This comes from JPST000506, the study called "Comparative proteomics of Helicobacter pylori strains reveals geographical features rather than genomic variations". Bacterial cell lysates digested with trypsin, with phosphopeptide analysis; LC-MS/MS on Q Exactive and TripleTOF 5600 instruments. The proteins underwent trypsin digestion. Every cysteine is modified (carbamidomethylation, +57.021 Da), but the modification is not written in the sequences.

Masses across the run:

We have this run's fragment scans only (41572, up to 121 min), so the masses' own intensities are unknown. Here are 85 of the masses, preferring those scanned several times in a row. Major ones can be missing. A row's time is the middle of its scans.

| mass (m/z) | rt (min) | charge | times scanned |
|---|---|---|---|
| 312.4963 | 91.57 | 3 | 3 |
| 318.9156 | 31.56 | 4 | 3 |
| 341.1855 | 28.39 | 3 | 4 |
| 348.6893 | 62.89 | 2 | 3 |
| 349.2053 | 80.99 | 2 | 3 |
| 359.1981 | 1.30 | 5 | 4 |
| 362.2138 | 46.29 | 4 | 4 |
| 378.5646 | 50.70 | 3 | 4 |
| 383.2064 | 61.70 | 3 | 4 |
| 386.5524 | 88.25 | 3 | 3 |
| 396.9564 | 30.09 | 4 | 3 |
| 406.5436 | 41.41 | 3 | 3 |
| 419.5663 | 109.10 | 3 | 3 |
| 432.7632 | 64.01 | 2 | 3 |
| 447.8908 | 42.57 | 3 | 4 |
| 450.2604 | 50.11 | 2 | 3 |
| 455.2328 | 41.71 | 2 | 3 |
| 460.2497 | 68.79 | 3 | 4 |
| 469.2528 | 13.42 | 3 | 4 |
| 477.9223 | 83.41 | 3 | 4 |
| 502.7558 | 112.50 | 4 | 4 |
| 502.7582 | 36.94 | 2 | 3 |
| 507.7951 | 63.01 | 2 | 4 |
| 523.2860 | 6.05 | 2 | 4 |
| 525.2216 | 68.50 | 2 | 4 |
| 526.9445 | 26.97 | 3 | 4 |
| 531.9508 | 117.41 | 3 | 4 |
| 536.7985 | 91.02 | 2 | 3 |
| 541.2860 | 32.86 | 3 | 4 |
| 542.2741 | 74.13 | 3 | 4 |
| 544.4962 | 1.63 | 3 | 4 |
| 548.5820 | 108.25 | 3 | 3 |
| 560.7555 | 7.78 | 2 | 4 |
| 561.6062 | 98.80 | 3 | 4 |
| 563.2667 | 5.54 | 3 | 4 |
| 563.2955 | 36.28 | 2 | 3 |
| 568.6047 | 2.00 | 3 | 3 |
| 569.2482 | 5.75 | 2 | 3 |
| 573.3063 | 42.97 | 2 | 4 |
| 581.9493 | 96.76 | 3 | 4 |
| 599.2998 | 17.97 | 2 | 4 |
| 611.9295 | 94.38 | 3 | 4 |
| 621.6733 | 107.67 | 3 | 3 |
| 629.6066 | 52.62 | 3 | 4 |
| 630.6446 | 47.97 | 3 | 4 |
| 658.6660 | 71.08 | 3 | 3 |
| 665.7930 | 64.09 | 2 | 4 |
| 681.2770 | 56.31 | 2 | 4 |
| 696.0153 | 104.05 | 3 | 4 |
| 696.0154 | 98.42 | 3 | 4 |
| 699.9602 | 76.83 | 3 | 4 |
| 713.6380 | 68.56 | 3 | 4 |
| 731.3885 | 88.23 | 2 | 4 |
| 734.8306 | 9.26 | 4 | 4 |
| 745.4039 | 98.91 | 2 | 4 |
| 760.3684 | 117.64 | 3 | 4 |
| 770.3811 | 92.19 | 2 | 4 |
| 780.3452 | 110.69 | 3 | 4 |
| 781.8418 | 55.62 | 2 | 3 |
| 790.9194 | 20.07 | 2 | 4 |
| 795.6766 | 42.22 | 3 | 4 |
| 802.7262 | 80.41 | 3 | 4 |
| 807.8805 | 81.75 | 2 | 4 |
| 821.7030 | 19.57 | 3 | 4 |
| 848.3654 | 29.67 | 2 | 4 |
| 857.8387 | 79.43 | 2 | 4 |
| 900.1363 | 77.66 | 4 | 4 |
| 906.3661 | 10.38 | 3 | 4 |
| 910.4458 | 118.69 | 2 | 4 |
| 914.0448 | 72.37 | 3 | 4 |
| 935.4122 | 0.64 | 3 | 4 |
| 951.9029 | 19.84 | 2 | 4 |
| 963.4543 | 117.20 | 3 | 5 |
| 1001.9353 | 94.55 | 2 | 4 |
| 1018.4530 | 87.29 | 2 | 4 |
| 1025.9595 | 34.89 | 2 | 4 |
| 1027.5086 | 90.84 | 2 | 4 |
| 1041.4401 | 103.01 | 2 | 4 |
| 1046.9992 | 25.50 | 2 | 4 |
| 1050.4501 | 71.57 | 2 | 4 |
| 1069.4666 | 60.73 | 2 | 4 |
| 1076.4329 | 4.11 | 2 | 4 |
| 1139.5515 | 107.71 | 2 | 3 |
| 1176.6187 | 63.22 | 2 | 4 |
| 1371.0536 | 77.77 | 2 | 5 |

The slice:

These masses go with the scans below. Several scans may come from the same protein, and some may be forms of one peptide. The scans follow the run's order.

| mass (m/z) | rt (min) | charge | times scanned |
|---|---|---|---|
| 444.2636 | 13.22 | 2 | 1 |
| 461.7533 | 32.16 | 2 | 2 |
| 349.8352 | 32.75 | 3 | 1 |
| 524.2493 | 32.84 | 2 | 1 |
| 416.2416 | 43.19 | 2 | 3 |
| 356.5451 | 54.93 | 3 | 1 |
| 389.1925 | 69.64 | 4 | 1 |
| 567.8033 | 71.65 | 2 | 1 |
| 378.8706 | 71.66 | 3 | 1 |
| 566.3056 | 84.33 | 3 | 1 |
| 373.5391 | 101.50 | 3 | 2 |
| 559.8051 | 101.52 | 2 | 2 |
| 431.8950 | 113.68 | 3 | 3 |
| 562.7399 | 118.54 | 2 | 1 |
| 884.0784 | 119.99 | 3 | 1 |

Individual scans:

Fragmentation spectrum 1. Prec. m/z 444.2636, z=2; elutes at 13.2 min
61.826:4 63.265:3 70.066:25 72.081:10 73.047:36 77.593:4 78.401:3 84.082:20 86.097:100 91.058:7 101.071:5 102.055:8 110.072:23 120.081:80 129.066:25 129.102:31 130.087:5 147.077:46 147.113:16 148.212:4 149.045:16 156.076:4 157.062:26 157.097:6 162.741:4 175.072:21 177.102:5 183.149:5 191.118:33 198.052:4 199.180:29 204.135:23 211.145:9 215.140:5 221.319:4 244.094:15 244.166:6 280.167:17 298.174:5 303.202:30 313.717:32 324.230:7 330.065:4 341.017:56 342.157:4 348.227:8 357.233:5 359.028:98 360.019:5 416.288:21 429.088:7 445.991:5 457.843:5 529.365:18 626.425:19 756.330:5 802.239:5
Peptide call: SSSPLIVGK, 99%
Protein: Glutamine--fructose-6-phosphate aminotransferase [isomerizing] (glmS, Q9ZJ94)
Annotated peaks:
61.826 4 ?
63.265 3 ?
70.066 25 imm(P)
72.081 10 imm(V)
73.047 36 ?
77.593 4 ?
78.401 3 ?
84.082 20 imm(K-NH3)
86.097 100 imm(L/I)
91.058 7 ?
101.071 5 ?
102.055 8 ?
110.072 23 ?
120.081 80 ?
129.066 25 ?
129.102 31 y1-H2O
130.087 5 y1-NH3
147.077 46 a2
147.113 16 y1
148.212 4 ?
149.045 16 ?
156.076 4 ?
157.062 26 b2-H2O
157.097 6 int VG
162.741 4 ?
175.072 21 b2
177.102 5 ?
183.149 5 int PL-CO
191.118 33 ?
198.052 4 ?
199.180 29 ?
204.135 23 y2
211.145 9 int PL
215.140 5 ?
221.319 4 ?
244.094 15 b3-H2O
244.166 6 ?
280.167 17 ?
298.174 5 ?
303.202 30 y3
313.717 32 y6²⁺
324.230 7 int PLI
330.065 4 ?
341.017 56 ?
342.157 4 ?
348.227 8 y7-H2O²⁺
357.233 5 y7²⁺
359.028 98 ?
360.019 5 ?
416.288 21 y4
429.088 7 ?
445.991 5 ?
457.843 5 ?
529.365 18 ?
626.425 19 y6
756.330 5 ?
802.239 5 ?

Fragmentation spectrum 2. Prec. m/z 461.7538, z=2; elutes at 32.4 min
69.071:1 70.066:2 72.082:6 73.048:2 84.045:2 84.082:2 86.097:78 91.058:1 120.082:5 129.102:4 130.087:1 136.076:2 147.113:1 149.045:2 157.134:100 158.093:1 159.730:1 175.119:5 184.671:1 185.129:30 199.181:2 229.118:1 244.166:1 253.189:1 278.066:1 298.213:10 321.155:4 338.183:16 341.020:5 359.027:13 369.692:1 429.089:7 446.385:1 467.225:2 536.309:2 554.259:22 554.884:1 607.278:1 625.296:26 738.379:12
Peptide call: AILASEYR, 99%
Protein: Glutamine--fructose-6-phosphate aminotransferase [isomerizing] (glmS, Q9ZJ94)
Annotated peaks:
69.071 1 ?
70.066 2 ?
72.082 6 ?
73.048 2 ?
84.045 2 imm(E-H2O)
84.082 2 ?
86.097 78 imm(L/I)
91.058 1 ?
120.082 5 ?
129.102 4 ?
130.087 1 ?
136.076 2 imm(Y)
147.113 1 ?
149.045 2 ?
157.134 100 a2
158.093 1 y1-NH3
159.730 1 ?
175.119 5 y1
184.671 1 ?
185.129 30 b2
199.181 2 ?
229.118 1 ?
244.166 1 ?
253.189 1 ?
278.066 1 ?
298.213 10 b3
321.155 4 y2-NH3
338.183 16 y2
341.020 5 ?
359.027 13 ?
369.692 1 y6²⁺
429.089 7 ?
446.385 1 ?
467.225 2 y3
536.309 2 ?
554.259 22 y4
554.884 1 ?
607.278 1 y5-H2O
625.296 26 y5
738.379 12 y6

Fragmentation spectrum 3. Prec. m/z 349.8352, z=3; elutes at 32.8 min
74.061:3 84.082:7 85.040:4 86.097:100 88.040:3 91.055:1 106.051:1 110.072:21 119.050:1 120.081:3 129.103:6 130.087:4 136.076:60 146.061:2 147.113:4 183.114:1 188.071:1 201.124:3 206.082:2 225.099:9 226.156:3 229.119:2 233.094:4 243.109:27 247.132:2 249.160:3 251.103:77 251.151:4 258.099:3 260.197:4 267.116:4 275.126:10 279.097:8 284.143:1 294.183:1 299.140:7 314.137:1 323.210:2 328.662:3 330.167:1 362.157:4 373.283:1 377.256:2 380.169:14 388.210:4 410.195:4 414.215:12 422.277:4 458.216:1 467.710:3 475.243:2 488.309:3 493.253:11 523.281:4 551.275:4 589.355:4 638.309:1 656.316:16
Peptide call: IDYYLHHS, 99%
Protein: Fumarate hydratase class II (fumC, O25883)
Annotated peaks:
74.061 3 ?
84.082 7 ?
85.040 4 ?
86.097 100 imm(L/I)
88.040 3 y1-H2O
91.055 1 ?
106.051 1 y1
110.072 21 imm(H)
119.050 1 ?
120.081 3 ?
129.103 6 ?
130.087 4 ?
136.076 60 imm(Y)
146.061 2 ?
147.113 4 ?
183.114 1 ?
188.071 1 ?
201.124 3 a2
206.082 2 ?
225.099 9 y2-H2O
226.156 3 ?
229.119 2 b2
233.094 4 ?
243.109 27 y2
247.132 2 y4²⁺
249.160 3 ?
251.103 77 int DY-CO
251.151 4 int LH
258.099 3 ?
260.197 4 ?
267.116 4 ?
275.126 10 int HH
279.097 8 int DY
284.143 1 ?
294.183 1 ?
299.140 7 ?
314.137 1 ?
323.210 2 ?
328.662 3 y5²⁺
330.167 1 ?
362.157 4 y3-H2O
373.283 1 ?
377.256 2 ?
380.169 14 y3
388.210 4 int LHH
410.195 4 y6²⁺
414.215 12 int YLH
422.277 4 ?
458.216 1 ?
467.710 3 y7²⁺
475.243 2 y4-H2O
488.309 3 ?
493.253 11 y4
523.281 4 ?
551.275 4 int YLHH
589.355 4 ?
638.309 1 y5-H2O
656.316 16 y5

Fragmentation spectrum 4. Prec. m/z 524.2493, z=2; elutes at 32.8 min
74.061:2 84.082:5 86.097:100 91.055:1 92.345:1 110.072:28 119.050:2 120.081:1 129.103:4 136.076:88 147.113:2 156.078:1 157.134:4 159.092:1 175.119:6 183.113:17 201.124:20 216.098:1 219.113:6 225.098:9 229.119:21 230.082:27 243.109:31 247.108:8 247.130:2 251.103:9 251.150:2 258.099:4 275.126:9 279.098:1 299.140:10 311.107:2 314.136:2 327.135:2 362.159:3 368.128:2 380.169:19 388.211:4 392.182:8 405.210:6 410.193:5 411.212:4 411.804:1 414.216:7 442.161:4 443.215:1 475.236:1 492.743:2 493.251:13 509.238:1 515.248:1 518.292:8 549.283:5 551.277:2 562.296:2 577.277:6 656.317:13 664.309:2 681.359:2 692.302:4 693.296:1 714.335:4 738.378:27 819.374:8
Same neutral mass as scan 3, at another charge and at about the same time. The peaks in common include scan 3's b2, y2, y3, y4, y4²⁺, y5 and y6²⁺.
Peptide call: IDYYLHHS, 98%
Protein: Fumarate hydratase class II (fumC, O25883)
Annotated peaks:
74.061 2 ?
84.082 5 ?
86.097 100 imm(L/I)
91.055 1 ?
92.345 1 ?
110.072 28 imm(H)
119.050 2 ?
120.081 1 ?
129.103 4 ?
136.076 88 imm(Y)
147.113 2 ?
156.078 1 ?
157.134 4 ?
159.092 1 ?
175.119 6 ?
183.113 17 ?
201.124 20 a2
216.098 1 ?
219.113 6 ?
225.098 9 y2-H2O
229.119 21 b2
230.082 27 ?
243.109 31 y2
247.108 8 ?
247.130 2 y4²⁺
251.103 9 int DY-CO
251.150 2 int LH
258.099 4 ?
275.126 9 int HH
279.098 1 int DY
299.140 10 int YY-CO
311.107 2 ?
314.136 2 ?
327.135 2 int YY
362.159 3 y3-H2O
368.128 2 ?
380.169 19 y3
388.211 4 int LHH
392.182 8 b3
405.210 6 ?
410.193 5 y6²⁺
411.212 4 ?
411.804 1 ?
414.216 7 int YLH
442.161 4 int DYY
443.215 1 ?
475.236 1 ?
492.743 2 ?
493.251 13 y4
509.238 1 ?
515.248 1 p-H2O²⁺
518.292 8 ?
549.283 5 ?
551.277 2 int YLHH
562.296 2 ?
577.277 6 int YYLH
656.317 13 y5
664.309 2 ?
681.359 2 ?
692.302 4 ?
693.296 1 ?
714.335 4 ?
738.378 27 ?
819.374 8 y6

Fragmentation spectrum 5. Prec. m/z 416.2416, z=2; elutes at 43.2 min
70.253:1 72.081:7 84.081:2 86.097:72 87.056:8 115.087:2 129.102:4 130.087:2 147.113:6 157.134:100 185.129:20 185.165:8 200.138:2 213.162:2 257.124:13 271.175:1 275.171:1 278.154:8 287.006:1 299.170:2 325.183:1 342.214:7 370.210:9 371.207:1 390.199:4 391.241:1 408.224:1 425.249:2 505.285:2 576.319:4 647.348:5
Peptide call: ALAANLMK, 99%
Protein: Fumarate hydratase class II (fumC, O25883)
Annotated peaks:
70.253 1 ?
72.081 7 ?
84.081 2 imm(K-NH3)
86.097 72 imm(L/I)
87.056 8 imm(N)
115.087 2 ?
129.102 4 y1-H2O
130.087 2 y1-NH3
147.113 6 y1
157.134 100 a2
185.129 20 b2
185.165 8 ?
200.138 2 ?
213.162 2 ?
257.124 13 int AAN
271.175 1 ?
275.171 1 ?
278.154 8 y2
287.006 1 ?
299.170 2 int ANL
325.183 1 ?
342.214 7 ?
370.210 9 int LAAN
371.207 1 ?
390.199 4 ?
391.241 1 y3
408.224 1 ?
425.249 2 ?
505.285 2 y4
576.319 4 y5
647.348 5 ?

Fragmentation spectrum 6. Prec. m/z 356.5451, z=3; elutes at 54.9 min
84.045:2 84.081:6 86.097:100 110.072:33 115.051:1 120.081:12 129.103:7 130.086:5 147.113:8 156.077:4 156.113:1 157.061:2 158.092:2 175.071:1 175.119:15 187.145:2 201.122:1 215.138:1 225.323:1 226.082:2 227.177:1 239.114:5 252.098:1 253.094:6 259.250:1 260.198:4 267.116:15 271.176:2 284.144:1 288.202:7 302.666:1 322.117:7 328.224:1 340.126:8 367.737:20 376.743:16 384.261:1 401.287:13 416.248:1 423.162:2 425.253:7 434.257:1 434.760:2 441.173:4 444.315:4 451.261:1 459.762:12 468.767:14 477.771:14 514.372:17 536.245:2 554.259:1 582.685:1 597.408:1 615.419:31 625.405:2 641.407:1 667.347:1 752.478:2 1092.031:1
Peptide call: ISDHTLLIR, 99%
Protein: Glutamine--fructose-6-phosphate aminotransferase [isomerizing] (glmS, Q9ZJ94)
Annotated peaks:
84.045 2 ?
84.081 6 ?
86.097 100 imm(L/I)
110.072 33 imm(H)
115.051 1 ?
120.081 12 ?
129.103 7 ?
130.086 5 ?
147.113 8 ?
156.077 4 ?
156.113 1 ?
157.061 2 ?
158.092 2 y1-NH3
175.071 1 ?
175.119 15 y1
187.145 2 int TL-CO
201.122 1 b2
215.138 1 int TL
225.323 1 ?
226.082 2 ?
227.177 1 int LL
239.114 5 int HT
252.098 1 ?
253.094 6 int DH
259.250 1 ?
260.198 4 ?
267.116 15 ?
271.176 2 y2-NH3
284.144 1 ?
288.202 7 y2
302.666 1 ?
322.117 7 int SDH-H2O
328.224 1 int TLL
340.126 8 int SDH
367.737 20 y6-H2O²⁺
376.743 16 y6²⁺
384.261 1 y3-NH3
401.287 13 y3
416.248 1 ?
423.162 2 ?
425.253 7 y7-H2O²⁺
434.257 1 y7²⁺
434.760 2 ?
441.173 4 int SDHT
444.315 4 ?
451.261 1 ?
459.762 12 ?
468.767 14 y8-H2O²⁺
477.771 14 y8²⁺
514.372 17 y4
536.245 2 b5-H2O
554.259 1 b5
582.685 1 ?
597.408 1 y5-H2O
615.419 31 y5
625.405 2 ?
641.407 1 ?
667.347 1 b6
752.478 2 y6
1092.031 1 ?

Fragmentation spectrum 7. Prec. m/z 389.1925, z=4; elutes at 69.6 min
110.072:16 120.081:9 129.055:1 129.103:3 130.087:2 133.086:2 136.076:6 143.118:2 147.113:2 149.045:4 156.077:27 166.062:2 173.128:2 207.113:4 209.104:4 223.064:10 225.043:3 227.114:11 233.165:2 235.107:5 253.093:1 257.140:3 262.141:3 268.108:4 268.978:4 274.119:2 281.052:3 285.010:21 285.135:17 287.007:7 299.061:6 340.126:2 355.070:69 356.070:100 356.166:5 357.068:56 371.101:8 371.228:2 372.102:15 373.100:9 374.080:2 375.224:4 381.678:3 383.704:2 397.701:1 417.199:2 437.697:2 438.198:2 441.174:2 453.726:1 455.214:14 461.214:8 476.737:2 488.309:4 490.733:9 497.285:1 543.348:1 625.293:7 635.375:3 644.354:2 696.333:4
Peptide call: FHALTSHDAIAYAH, 99%
Protein: Fumarate hydratase class II (fumC, O25883)
Annotated peaks:
110.072 16 imm(H)
120.081 9 imm(F)
129.055 1 ?
129.103 3 ?
130.087 2 ?
133.086 2 ?
136.076 6 imm(Y)
143.118 2 ?
147.113 2 ?
149.045 4 ?
156.077 27 y1
166.062 2 ?
173.128 2 ?
207.113 4 ?
209.104 4 y2-H2O
223.064 10 ?
225.043 3 ?
227.114 11 y2
233.165 2 ?
235.107 5 ?
253.093 1 ?
257.140 3 a2
262.141 3 ?
268.108 4 ?
268.978 4 ?
274.119 2 ?
281.052 3 ?
285.010 21 ?
285.135 17 b2
287.007 7 ?
299.061 6 ?
340.126 2 int SHD
355.070 69 ?
356.070 100 ?
356.166 5 ?
357.068 56 ?
371.101 8 ?
371.228 2 ?
372.102 15 ?
373.100 9 ?
374.080 2 ?
375.224 4 ?
381.678 3 ?
383.704 2 ?
397.701 1 b7²⁺
417.199 2 ?
437.697 2 ?
438.198 2 ?
441.174 2 int TSHD
453.726 1 ?
455.214 14 b8²⁺
461.214 8 y4
476.737 2 ?
488.309 4 ?
490.733 9 b9²⁺
497.285 1 ?
543.348 1 ?
625.293 7 ?
635.375 3 ?
644.354 2 ?
696.333 4 ?

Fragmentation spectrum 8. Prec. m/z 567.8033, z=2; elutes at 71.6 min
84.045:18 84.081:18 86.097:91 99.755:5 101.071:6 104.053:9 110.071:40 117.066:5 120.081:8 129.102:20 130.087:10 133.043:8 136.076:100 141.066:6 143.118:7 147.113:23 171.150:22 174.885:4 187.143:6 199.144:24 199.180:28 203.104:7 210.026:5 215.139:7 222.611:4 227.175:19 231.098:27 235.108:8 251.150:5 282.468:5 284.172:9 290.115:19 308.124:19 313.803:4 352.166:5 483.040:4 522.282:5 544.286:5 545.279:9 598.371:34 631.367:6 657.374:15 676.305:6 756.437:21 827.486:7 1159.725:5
Peptide call: GSYAVLM(ox)LHK, 99%
Protein: a variant or close relative of Glutamine--fructose-6-phosphate aminotransferase [isomerizing] (glmS, Q9ZJ94)
Annotated peaks:
84.045 18 ?
84.081 18 imm(K-NH3)
86.097 91 imm(L/I)
99.755 5 ?
101.071 6 ?
104.053 9 imm(M)
110.071 40 imm(H)
117.066 5 a2
120.081 8 ?
129.102 20 y1-H2O
130.087 10 y1-NH3
133.043 8 ?
136.076 100 imm(Y)
141.066 6 ?
143.118 7 ?
147.113 23 y1
171.150 22 ?
174.885 4 ?
187.143 6 ?
199.144 24 ?
199.180 28 ?
203.104 7 ?
210.026 5 ?
215.139 7 ?
222.611 4 ?
227.175 19 ?
231.098 27 ?
235.108 8 int YA
251.150 5 int LH
282.468 5 ?
284.172 9 y2
290.115 19 b3-H2O
308.124 19 b3
313.803 4 ?
352.166 5 ?
483.040 4 ?
522.282 5 ?
544.286 5 y4
545.279 9 ?
598.371 34 ?
631.367 6 ?
657.374 15 y5
676.305 6 ?
756.437 21 y6
827.486 7 y7
1159.725 5 ?

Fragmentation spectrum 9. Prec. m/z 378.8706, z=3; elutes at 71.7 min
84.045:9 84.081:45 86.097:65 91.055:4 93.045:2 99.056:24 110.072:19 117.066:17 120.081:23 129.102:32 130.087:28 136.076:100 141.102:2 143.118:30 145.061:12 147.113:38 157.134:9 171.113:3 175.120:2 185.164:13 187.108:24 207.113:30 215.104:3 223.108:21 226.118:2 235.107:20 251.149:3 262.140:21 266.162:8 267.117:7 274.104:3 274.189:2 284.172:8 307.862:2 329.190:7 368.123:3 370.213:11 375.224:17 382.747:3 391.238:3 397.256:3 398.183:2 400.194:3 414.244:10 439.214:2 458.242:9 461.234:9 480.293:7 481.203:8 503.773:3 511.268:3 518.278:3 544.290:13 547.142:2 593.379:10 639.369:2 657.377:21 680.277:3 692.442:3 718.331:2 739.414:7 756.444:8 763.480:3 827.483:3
Same neutral mass as scan 8, in a different charge state and at about the same time. Recurring here: scan 8's y1, y2, y4, y5, y6 and y7.
Peptide call: GSYAVLM(ox)LHK, 99%
Protein: a variant or close relative of Glutamine--fructose-6-phosphate aminotransferase [isomerizing] (glmS, Q9ZJ94)
Annotated peaks:
84.045 9 ?
84.081 45 imm(K-NH3)
86.097 65 imm(L/I)
91.055 4 ?
93.045 2 ?
99.056 24 ?
110.072 19 imm(H)
117.066 17 a2
120.081 23 ?
129.102 32 y1-H2O
130.087 28 y1-NH3
136.076 100 imm(Y)
141.102 2 ?
143.118 30 int AV-CO
145.061 12 b2
147.113 38 y1
157.134 9 ?
171.113 3 int AV
175.120 2 ?
185.164 13 ?
187.108 24 ?
207.113 30 int YA-CO
215.104 3 ?
223.108 21 ?
226.118 2 ?
235.107 20 int YA
251.149 3 int LH
262.140 21 ?
266.162 8 y2-H2O
267.117 7 ?
274.104 3 ?
274.189 2 ?
284.172 8 y2
307.862 2 ?
329.190 7 y5²⁺
368.123 3 ?
370.213 11 y6-NH3²⁺
375.224 17 ?
382.747 3 ?
391.238 3 ?
397.256 3 y3
398.183 2 int M(ox)LH
400.194 3 ?
414.244 10 y7²⁺
439.214 2 ?
458.242 9 ?
461.234 9 ?
480.293 7 y4-CH4SO
481.203 8 ?
503.773 3 ?
511.268 3 int LM(ox)LH
518.278 3 ?
544.290 13 y4
547.142 2 ?
593.379 10 y5-CH4SO
639.369 2 ?
657.377 21 y5
680.277 3 ?
692.442 3 y6-CH4SO
718.331 2 ?
739.414 7 y6-NH3
756.444 8 y6
763.480 3 y7-CH4SO
827.483 3 y7

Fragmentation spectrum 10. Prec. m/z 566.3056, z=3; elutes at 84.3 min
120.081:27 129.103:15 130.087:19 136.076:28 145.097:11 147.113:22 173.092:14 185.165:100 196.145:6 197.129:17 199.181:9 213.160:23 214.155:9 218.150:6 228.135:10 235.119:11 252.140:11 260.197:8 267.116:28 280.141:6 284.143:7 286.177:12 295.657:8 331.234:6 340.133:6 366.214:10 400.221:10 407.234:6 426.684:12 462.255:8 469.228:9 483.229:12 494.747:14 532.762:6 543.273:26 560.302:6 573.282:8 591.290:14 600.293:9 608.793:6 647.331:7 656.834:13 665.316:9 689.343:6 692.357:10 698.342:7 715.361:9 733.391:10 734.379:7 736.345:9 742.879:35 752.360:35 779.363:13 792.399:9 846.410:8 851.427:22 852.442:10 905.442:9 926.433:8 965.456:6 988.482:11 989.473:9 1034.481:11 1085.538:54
Peptide call: LVTALNPHVGYENAAK, 99%
Protein: Fumarate hydratase class II (fumC, O25883)
Annotated peaks:
120.081 27 ?
129.103 15 y1-H2O
130.087 19 y1-NH3
136.076 28 imm(Y)
145.097 11 y3²⁺
147.113 22 y1
173.092 14 int TA
185.165 100 a2
196.145 6 ?
197.129 17 ?
199.181 9 ?
213.160 23 b2
214.155 9 ?
218.150 6 y2
228.135 10 int LN
235.119 11 int PH
252.140 11 ?
260.197 8 ?
267.116 28 ?
280.141 6 ?
284.143 7 ?
286.177 12 int TAL
295.657 8 ?
331.234 6 ?
340.133 6 ?
366.214 10 ?
400.221 10 int TALN
407.234 6 ?
426.684 12 ?
462.255 8 ?
469.228 9 ?
483.229 12 ?
494.747 14 y9²⁺
532.762 6 ?
543.273 26 y10²⁺
560.302 6 p-H2O³⁺
573.282 8 ?
591.290 14 y11-H2O²⁺
600.293 9 y11²⁺
608.793 6 ?
647.331 7 ?
656.834 13 y12²⁺
665.316 9 ?
689.343 6 ?
692.357 10 y13²⁺
698.342 7 ?
715.361 9 ?
733.391 10 ?
734.379 7 ?
736.345 9 ?
742.879 35 y14²⁺
752.360 35 y7
779.363 13 ?
792.399 9 ?
846.410 8 ?
851.427 22 y8
852.442 10 ?
905.442 9 ?
926.433 8 ?
965.456 6 ?
988.482 11 y9
989.473 9 ?
1034.481 11 ?
1085.538 54 y10

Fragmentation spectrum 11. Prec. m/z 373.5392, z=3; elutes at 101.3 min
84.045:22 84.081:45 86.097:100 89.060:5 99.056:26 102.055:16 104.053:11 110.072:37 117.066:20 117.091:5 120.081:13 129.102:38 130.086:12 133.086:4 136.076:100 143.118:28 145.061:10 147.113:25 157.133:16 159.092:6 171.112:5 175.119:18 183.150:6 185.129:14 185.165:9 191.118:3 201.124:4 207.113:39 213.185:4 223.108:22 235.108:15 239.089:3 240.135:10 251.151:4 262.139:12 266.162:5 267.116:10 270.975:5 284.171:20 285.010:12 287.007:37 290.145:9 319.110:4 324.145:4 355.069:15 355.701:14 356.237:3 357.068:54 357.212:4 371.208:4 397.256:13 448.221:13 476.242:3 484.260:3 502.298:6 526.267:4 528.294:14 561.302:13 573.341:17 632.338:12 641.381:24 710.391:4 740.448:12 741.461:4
Relative to scan 9, this peptide measures about 15.99 Da lighter. Shared peaks include that scan's b2, y1, y2 and y3. Moved by the same mass: scan 9's y4 to 528.294, y5 to 641.381, y6 to 740.448.
Peptide call: GSYAVLMLHK, 99%
Protein: a variant or close relative of Glutamine--fructose-6-phosphate aminotransferase [isomerizing] (glmS, Q9ZJ94)
Annotated peaks:
84.045 22 ?
84.081 45 imm(K-NH3)
86.097 100 imm(L/I)
89.060 5 ?
99.056 26 ?
102.055 16 ?
104.053 11 imm(M)
110.072 37 imm(H)
117.066 20 a2
117.091 5 ?
120.081 13 ?
129.102 38 y1-H2O
130.086 12 y1-NH3
133.086 4 ?
136.076 100 imm(Y)
143.118 28 ?
145.061 10 b2
147.113 25 y1
157.133 16 ?
159.092 6 ?
171.112 5 ?
175.119 18 ?
183.150 6 ?
185.129 14 ?
185.165 9 ?
191.118 3 ?
201.124 4 ?
207.113 39 ?
213.185 4 ?
223.108 22 ?
235.108 15 ?
239.089 3 ?
240.135 10 ?
251.151 4 ?
262.139 12 ?
266.162 5 y2-H2O
267.116 10 ?
270.975 5 ?
284.171 20 y2
285.010 12 ?
287.007 37 ?
290.145 9 ?
319.110 4 ?
324.145 4 ?
355.069 15 ?
355.701 14 ?
356.237 3 ?
357.068 54 ?
357.212 4 ?
371.208 4 ?
397.256 13 y3
448.221 13 ?
476.242 3 ?
484.260 3 ?
502.298 6 ?
526.267 4 ?
528.294 14 y4
561.302 13 ?
573.341 17 ?
632.338 12 ?
641.381 24 y5
710.391 4 ?
740.448 12 y6
741.461 4 ?

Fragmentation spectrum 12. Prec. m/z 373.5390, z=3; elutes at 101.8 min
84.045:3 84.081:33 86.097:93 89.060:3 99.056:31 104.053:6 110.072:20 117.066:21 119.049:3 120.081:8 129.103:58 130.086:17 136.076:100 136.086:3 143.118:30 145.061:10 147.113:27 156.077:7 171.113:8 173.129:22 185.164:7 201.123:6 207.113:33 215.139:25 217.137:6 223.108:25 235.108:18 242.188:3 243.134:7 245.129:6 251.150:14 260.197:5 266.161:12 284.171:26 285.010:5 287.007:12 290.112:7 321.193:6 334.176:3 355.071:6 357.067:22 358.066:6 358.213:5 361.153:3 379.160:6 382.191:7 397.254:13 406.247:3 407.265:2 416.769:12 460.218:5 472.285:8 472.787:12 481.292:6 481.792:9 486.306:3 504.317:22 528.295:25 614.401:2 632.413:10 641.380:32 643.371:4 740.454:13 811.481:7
Same precursor as scan 11. Recurring here: that scan's b2, y1, y2, y3, y4, y5 and y6.
Peptide call: GSYAVLMLHK, 99%
Protein: a variant or close relative of Glutamine--fructose-6-phosphate aminotransferase [isomerizing] (glmS, Q9ZJ94)
Annotated peaks:
84.045 3 ?
84.081 33 imm(K-NH3)
86.097 93 imm(L/I)
89.060 3 ?
99.056 31 ?
104.053 6 imm(M)
110.072 20 imm(H)
117.066 21 a2
119.049 3 ?
120.081 8 ?
129.103 58 y1-H2O
130.086 17 y1-NH3
136.076 100 imm(Y)
136.086 3 ?
143.118 30 int AV-CO
145.061 10 b2
147.113 27 y1
156.077 7 ?
171.113 8 int AV
173.129 22 ?
185.164 7 ?
201.123 6 ?
207.113 33 int YA-CO
215.139 25 ?
217.137 6 ?
223.108 25 ?
235.108 18 int YA
242.188 3 ?
243.134 7 ?
245.129 6 ?
251.150 14 int LH
260.197 5 ?
266.161 12 y2-H2O
284.171 26 y2
285.010 5 ?
287.007 12 ?
290.112 7 b3-H2O
321.193 6 y5²⁺
334.176 3 int YAV
355.071 6 ?
357.067 22 ?
358.066 6 ?
358.213 5 int LML
361.153 3 b4-H2O
379.160 6 b4
382.191 7 int MLH
397.254 13 y3
406.247 3 y7²⁺
407.265 2 ?
416.769 12 ?
460.218 5 b5-H2O
472.285 8 ?
472.787 12 ?
481.292 6 ?
481.792 9 ?
486.306 3 ?
504.317 22 ?
528.295 25 y4
614.401 2 ?
632.413 10 ?
641.380 32 y5
643.371 4 ?
740.454 13 y6
811.481 7 y7

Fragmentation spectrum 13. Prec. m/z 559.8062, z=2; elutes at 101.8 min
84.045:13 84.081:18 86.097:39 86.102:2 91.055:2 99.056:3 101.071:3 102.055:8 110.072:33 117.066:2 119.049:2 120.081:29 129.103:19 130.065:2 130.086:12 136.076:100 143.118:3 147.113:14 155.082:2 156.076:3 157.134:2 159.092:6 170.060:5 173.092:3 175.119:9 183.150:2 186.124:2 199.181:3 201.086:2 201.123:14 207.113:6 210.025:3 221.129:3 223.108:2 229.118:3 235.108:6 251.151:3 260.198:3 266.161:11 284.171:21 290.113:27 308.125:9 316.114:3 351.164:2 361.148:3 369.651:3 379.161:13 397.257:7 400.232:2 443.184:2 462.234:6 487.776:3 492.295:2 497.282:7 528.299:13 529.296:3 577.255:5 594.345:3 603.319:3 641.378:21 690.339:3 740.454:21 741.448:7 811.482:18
The same neutral mass as scan 11, at another charge. Shared peaks include scan 11's y1, y2, y3, y4, y5 and y6.
Peptide call: GSYAVLMLHK, 99%
Protein: a variant or close relative of Glutamine--fructose-6-phosphate aminotransferase [isomerizing] (glmS, Q9ZJ94)
Annotated peaks:
84.045 13 ?
84.081 18 imm(K-NH3)
86.097 39 imm(L/I)
86.102 2 ?
91.055 2 ?
99.056 3 ?
101.071 3 ?
102.055 8 ?
110.072 33 imm(H)
117.066 2 a2
119.049 2 ?
120.081 29 ?
129.103 19 y1-H2O
130.065 2 ?
130.086 12 y1-NH3
136.076 100 imm(Y)
143.118 3 ?
147.113 14 y1
155.082 2 ?
156.076 3 ?
157.134 2 ?
159.092 6 ?
170.060 5 ?
173.092 3 ?
175.119 9 ?
183.150 2 ?
186.124 2 ?
199.181 3 ?
201.086 2 ?
201.123 14 ?
207.113 6 int YA-CO
210.025 3 ?
221.129 3 ?
223.108 2 ?
229.118 3 ?
235.108 6 int YA
251.151 3 int LH
260.198 3 ?
266.161 11 y2-H2O
284.171 21 y2
290.113 27 b3-H2O
308.125 9 b3
316.114 3 ?
351.164 2 a4
361.148 3 b4-H2O
369.651 3 ?
379.161 13 b4
397.257 7 y3
400.232 2 ?
443.184 2 ?
462.234 6 ?
487.776 3 y8²⁺
492.295 2 ?
497.282 7 ?
528.299 13 y4
529.296 3 ?
577.255 5 ?
594.345 3 ?
603.319 3 ?
641.378 21 y5
690.339 3 ?
740.454 21 y6
741.448 7 ?
811.482 18 y7

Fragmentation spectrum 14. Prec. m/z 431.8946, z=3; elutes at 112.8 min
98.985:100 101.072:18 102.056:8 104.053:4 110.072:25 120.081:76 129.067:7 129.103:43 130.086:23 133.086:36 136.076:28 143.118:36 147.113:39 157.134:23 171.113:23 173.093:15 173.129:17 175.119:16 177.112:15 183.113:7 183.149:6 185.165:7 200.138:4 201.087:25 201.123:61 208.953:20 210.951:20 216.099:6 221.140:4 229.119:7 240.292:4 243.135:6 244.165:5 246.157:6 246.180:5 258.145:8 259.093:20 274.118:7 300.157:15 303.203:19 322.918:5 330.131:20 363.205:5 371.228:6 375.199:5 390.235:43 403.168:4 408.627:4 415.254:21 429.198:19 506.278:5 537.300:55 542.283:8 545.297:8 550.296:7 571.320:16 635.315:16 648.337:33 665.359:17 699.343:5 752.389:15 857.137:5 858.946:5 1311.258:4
Peptide call: VAEELSQFSGVK, 99%
Protein: Fumarate hydratase class II (fumC, O25883)
Annotated peaks:
98.985 100 ?
101.072 18 imm(Q)
102.056 8 imm(E)
104.053 4 ?
110.072 25 ?
120.081 76 imm(F)
129.067 7 ?
129.103 43 y1-H2O
130.086 23 y1-NH3
133.086 36 ?
136.076 28 ?
143.118 36 a2
147.113 39 y1
157.134 23 ?
171.113 23 b2
173.093 15 ?
173.129 17 ?
175.119 16 ?
177.112 15 ?
183.113 7 ?
183.149 6 ?
185.165 7 ?
200.138 4 ?
201.087 25 ?
201.123 61 ?
208.953 20 ?
210.951 20 ?
216.099 6 ?
221.140 4 ?
229.119 7 ?
240.292 4 ?
243.135 6 ?
244.165 5 ?
246.157 6 ?
246.180 5 y2
258.145 8 ?
259.093 20 ?
274.118 7 ?
300.157 15 b3
303.203 19 y3
322.918 5 ?
330.131 20 int AEE
363.205 5 ?
371.228 6 ?
375.199 5 ?
390.235 43 y4
403.168 4 ?
408.627 4 ?
415.254 21 ?
429.198 19 b4
506.278 5 ?
537.300 55 y5
542.283 8 b5
545.297 8 ?
550.296 7 ?
571.320 16 ?
635.315 16 ?
648.337 33 y6-NH3
665.359 17 y6
699.343 5 ?
752.389 15 y7
857.137 5 ?
858.946 5 ?
1311.258 4 ?

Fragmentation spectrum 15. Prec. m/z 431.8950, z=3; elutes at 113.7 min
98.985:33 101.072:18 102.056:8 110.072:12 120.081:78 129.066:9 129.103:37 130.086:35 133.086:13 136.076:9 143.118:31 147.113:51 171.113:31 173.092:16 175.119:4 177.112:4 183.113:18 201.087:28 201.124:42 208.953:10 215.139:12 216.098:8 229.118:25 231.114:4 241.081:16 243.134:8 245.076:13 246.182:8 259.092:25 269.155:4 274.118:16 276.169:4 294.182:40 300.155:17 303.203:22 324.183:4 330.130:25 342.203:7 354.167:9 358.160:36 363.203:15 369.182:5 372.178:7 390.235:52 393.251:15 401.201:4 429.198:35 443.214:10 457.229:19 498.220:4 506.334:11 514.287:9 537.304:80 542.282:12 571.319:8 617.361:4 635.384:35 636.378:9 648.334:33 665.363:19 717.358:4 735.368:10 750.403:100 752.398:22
The same precursor as scan 14. The peaks in common include that scan's b5, y1, y2, y3, y4, y5, y6 and y7.
Peptide call: VAEELSQFSGVK, 99%
Protein: Fumarate hydratase class II (fumC, O25883)
Annotated peaks:
98.985 33 ?
101.072 18 imm(Q)
102.056 8 imm(E)
110.072 12 ?
120.081 78 imm(F)
129.066 9 ?
129.103 37 y1-H2O
130.086 35 y1-NH3
133.086 13 ?
136.076 9 ?
143.118 31 a2
147.113 51 y1
171.113 31 b2
173.092 16 int AE-CO
175.119 4 ?
177.112 4 ?
183.113 18 int LS-H2O
201.087 28 int AE
201.124 42 int LS
208.953 10 ?
215.139 12 int EL-CO
216.098 8 int SQ
229.118 25 ?
231.114 4 ?
241.081 16 int EE-H2O
243.134 8 int EL
245.076 13 ?
246.182 8 y2
259.092 25 int EE
269.155 4 y5²⁺
274.118 16 ?
276.169 4 ?
294.182 40 ?
300.155 17 b3
303.203 22 y3
324.183 4 y6-H2O²⁺
330.130 25 int AEE
342.203 7 ?
354.167 9 int EEL-H2O
358.160 36 ?
363.203 15 ?
369.182 5 ?
372.178 7 int EEL
390.235 52 y4
393.251 15 ?
401.201 4 a4
429.198 35 b4
443.214 10 int AEEL
457.229 19 ?
498.220 4 ?
506.334 11 ?
514.287 9 a5
537.304 80 y5
542.282 12 b5
571.319 8 ?
617.361 4 ?
635.384 35 ?
636.378 9 ?
648.334 33 y6-NH3
665.363 19 y6
717.358 4 ?
735.368 10 y7-NH3
750.403 100 ?
752.398 22 y7

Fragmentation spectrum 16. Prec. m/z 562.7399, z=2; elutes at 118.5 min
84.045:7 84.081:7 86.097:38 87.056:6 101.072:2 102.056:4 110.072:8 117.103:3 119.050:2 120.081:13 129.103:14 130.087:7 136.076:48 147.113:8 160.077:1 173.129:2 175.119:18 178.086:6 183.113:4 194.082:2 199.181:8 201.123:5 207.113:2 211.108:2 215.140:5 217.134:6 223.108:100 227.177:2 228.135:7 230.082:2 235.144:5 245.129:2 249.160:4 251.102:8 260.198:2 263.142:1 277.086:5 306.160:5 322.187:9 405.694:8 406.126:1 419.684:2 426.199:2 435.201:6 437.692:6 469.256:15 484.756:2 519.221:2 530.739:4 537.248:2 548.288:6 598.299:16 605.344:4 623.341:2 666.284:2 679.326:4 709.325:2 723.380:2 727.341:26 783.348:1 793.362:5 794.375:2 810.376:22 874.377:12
Peptide call: SYM(ox)EEFFR, 99%
Protein: Glutamine--fructose-6-phosphate aminotransferase [isomerizing] (glmS, Q9ZJ94)
Annotated peaks:
84.045 7 imm(E-H2O)
84.081 7 ?
86.097 38 ?
87.056 6 ?
101.072 2 ?
102.056 4 imm(E)
110.072 8 ?
117.103 3 ?
119.050 2 ?
120.081 13 imm(F)
129.103 14 ?
130.087 7 ?
136.076 48 imm(Y)
147.113 8 ?
160.077 1 ?
173.129 2 ?
175.119 18 y1
178.086 6 ?
183.113 4 ?
194.082 2 ?
199.181 8 ?
201.123 5 ?
207.113 2 ?
211.108 2 ?
215.140 5 ?
217.134 6 ?
223.108 100 a2
227.177 2 ?
228.135 7 ?
230.082 2 ?
235.144 5 ?
245.129 2 ?
249.160 4 ?
251.102 8 b2
260.198 2 ?
263.142 1 ?
277.086 5 int M(ox)E
306.160 5 ?
322.187 9 y2
405.694 8 y6-CH4SO²⁺
406.126 1 int M(ox)EE
419.684 2 ?
426.199 2 ?
435.201 6 ?
437.692 6 y6²⁺
469.256 15 y3
484.756 2 ?
519.221 2 y7²⁺
530.739 4 p-CH4SO²⁺
537.248 2 ?
548.288 6 ?
598.299 16 y4
605.344 4 ?
623.341 2 ?
666.284 2 ?
679.326 4 ?
709.325 2 y5-H2O
723.380 2 ?
727.341 26 y5
783.348 1 ?
793.362 5 ?
794.375 2 ?
810.376 22 y6-CH4SO
874.377 12 y6

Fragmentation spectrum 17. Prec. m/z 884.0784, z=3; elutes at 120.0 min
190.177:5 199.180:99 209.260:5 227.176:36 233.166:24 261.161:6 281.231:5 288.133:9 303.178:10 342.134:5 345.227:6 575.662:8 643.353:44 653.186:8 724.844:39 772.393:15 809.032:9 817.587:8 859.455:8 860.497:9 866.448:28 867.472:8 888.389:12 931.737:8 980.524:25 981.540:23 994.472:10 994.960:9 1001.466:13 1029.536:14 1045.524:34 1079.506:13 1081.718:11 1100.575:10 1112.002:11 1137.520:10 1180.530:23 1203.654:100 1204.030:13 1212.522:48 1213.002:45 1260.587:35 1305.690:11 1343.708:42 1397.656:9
Peptide call: LLSDSM(ox)ESFNIHCASGIEPNREK, 90%
Protein: Fumarate hydratase class II (fumC, O25883)
Annotated peaks:
190.177 5 ?
199.180 99 a2
209.260 5 ?
227.176 36 b2
233.166 24 ?
261.161 6 ?
281.231 5 ?
288.133 9 ?
303.178 10 ?
342.134 5 ?
345.227 6 ?
575.662 8 ?
643.353 44 y5
653.186 8 ?
724.844 39 ?
772.393 15 y6
809.032 9 ?
817.587 8 ?
859.455 8 ?
860.497 9 ?
866.448 28 ?
867.472 8 y7-H2O
888.389 12 ?
931.737 8 ?
980.524 25 ?
981.540 23 ?
994.472 10 y17²⁺
994.960 9 ?
1001.466 13 ?
1029.536 14 y9
1045.524 34 ?
1079.506 13 ?
1081.718 11 ?
1100.575 10 y10
1112.002 11 ?
1137.520 10 ?
1180.530 23 y21-CH4SO²⁺
1203.654 100 ?
1204.030 13 y21-NH3²⁺
1212.522 48 y21²⁺
1213.002 45 ?
1260.587 35 y11
1305.690 11 ?
1343.708 42 ?
1397.656 9 y12

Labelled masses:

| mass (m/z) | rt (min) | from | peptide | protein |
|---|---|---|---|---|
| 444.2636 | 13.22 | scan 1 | SSSPLIVGK | glmS |
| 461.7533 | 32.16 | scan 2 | AILASEYR | glmS |
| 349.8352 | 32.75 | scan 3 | IDYYLHHS | fumC |
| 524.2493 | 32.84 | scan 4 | IDYYLHHS | fumC |
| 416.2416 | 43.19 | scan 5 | ALAANLMK | fumC |
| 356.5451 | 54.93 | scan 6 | ISDHTLLIR | glmS |
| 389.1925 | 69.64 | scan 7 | FHALTSHDAIAYAH | fumC |
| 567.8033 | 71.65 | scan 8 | GSYAVLM(ox)LHK | a variant or close relative of glmS |
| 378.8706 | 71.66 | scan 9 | GSYAVLM(ox)LHK | a variant or close relative of glmS |
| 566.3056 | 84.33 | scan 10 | LVTALNPHVGYENAAK | fumC |
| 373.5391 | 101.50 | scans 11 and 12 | GSYAVLMLHK | a variant or close relative of glmS |
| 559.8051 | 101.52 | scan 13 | GSYAVLMLHK | a variant or close relative of glmS |
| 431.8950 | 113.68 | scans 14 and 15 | VAEELSQFSGVK | fumC |
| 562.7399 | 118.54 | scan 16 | SYM(ox)EEFFR | glmS |
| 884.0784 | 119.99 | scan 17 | LLSDSM(ox)ESFNIHCASGIEPNREK | fumC |

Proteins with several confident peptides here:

- Scans 1, 2, 6, 8, 9, 11, 12, 13 and 16: 5 peptides of Glutamine--fructose-6-phosphate aminotransferase [isomerizing] (glmS, Q9ZJ94) or of its close relatives.
- Scans 3, 4, 5, 7, 10, 14, 15 and 17: 6 peptides of Fumarate hydratase class II (fumC, O25883). These scans cover residues 245-256, 264-277, 282-289, 374-404 and 407-422 of its 463 residues.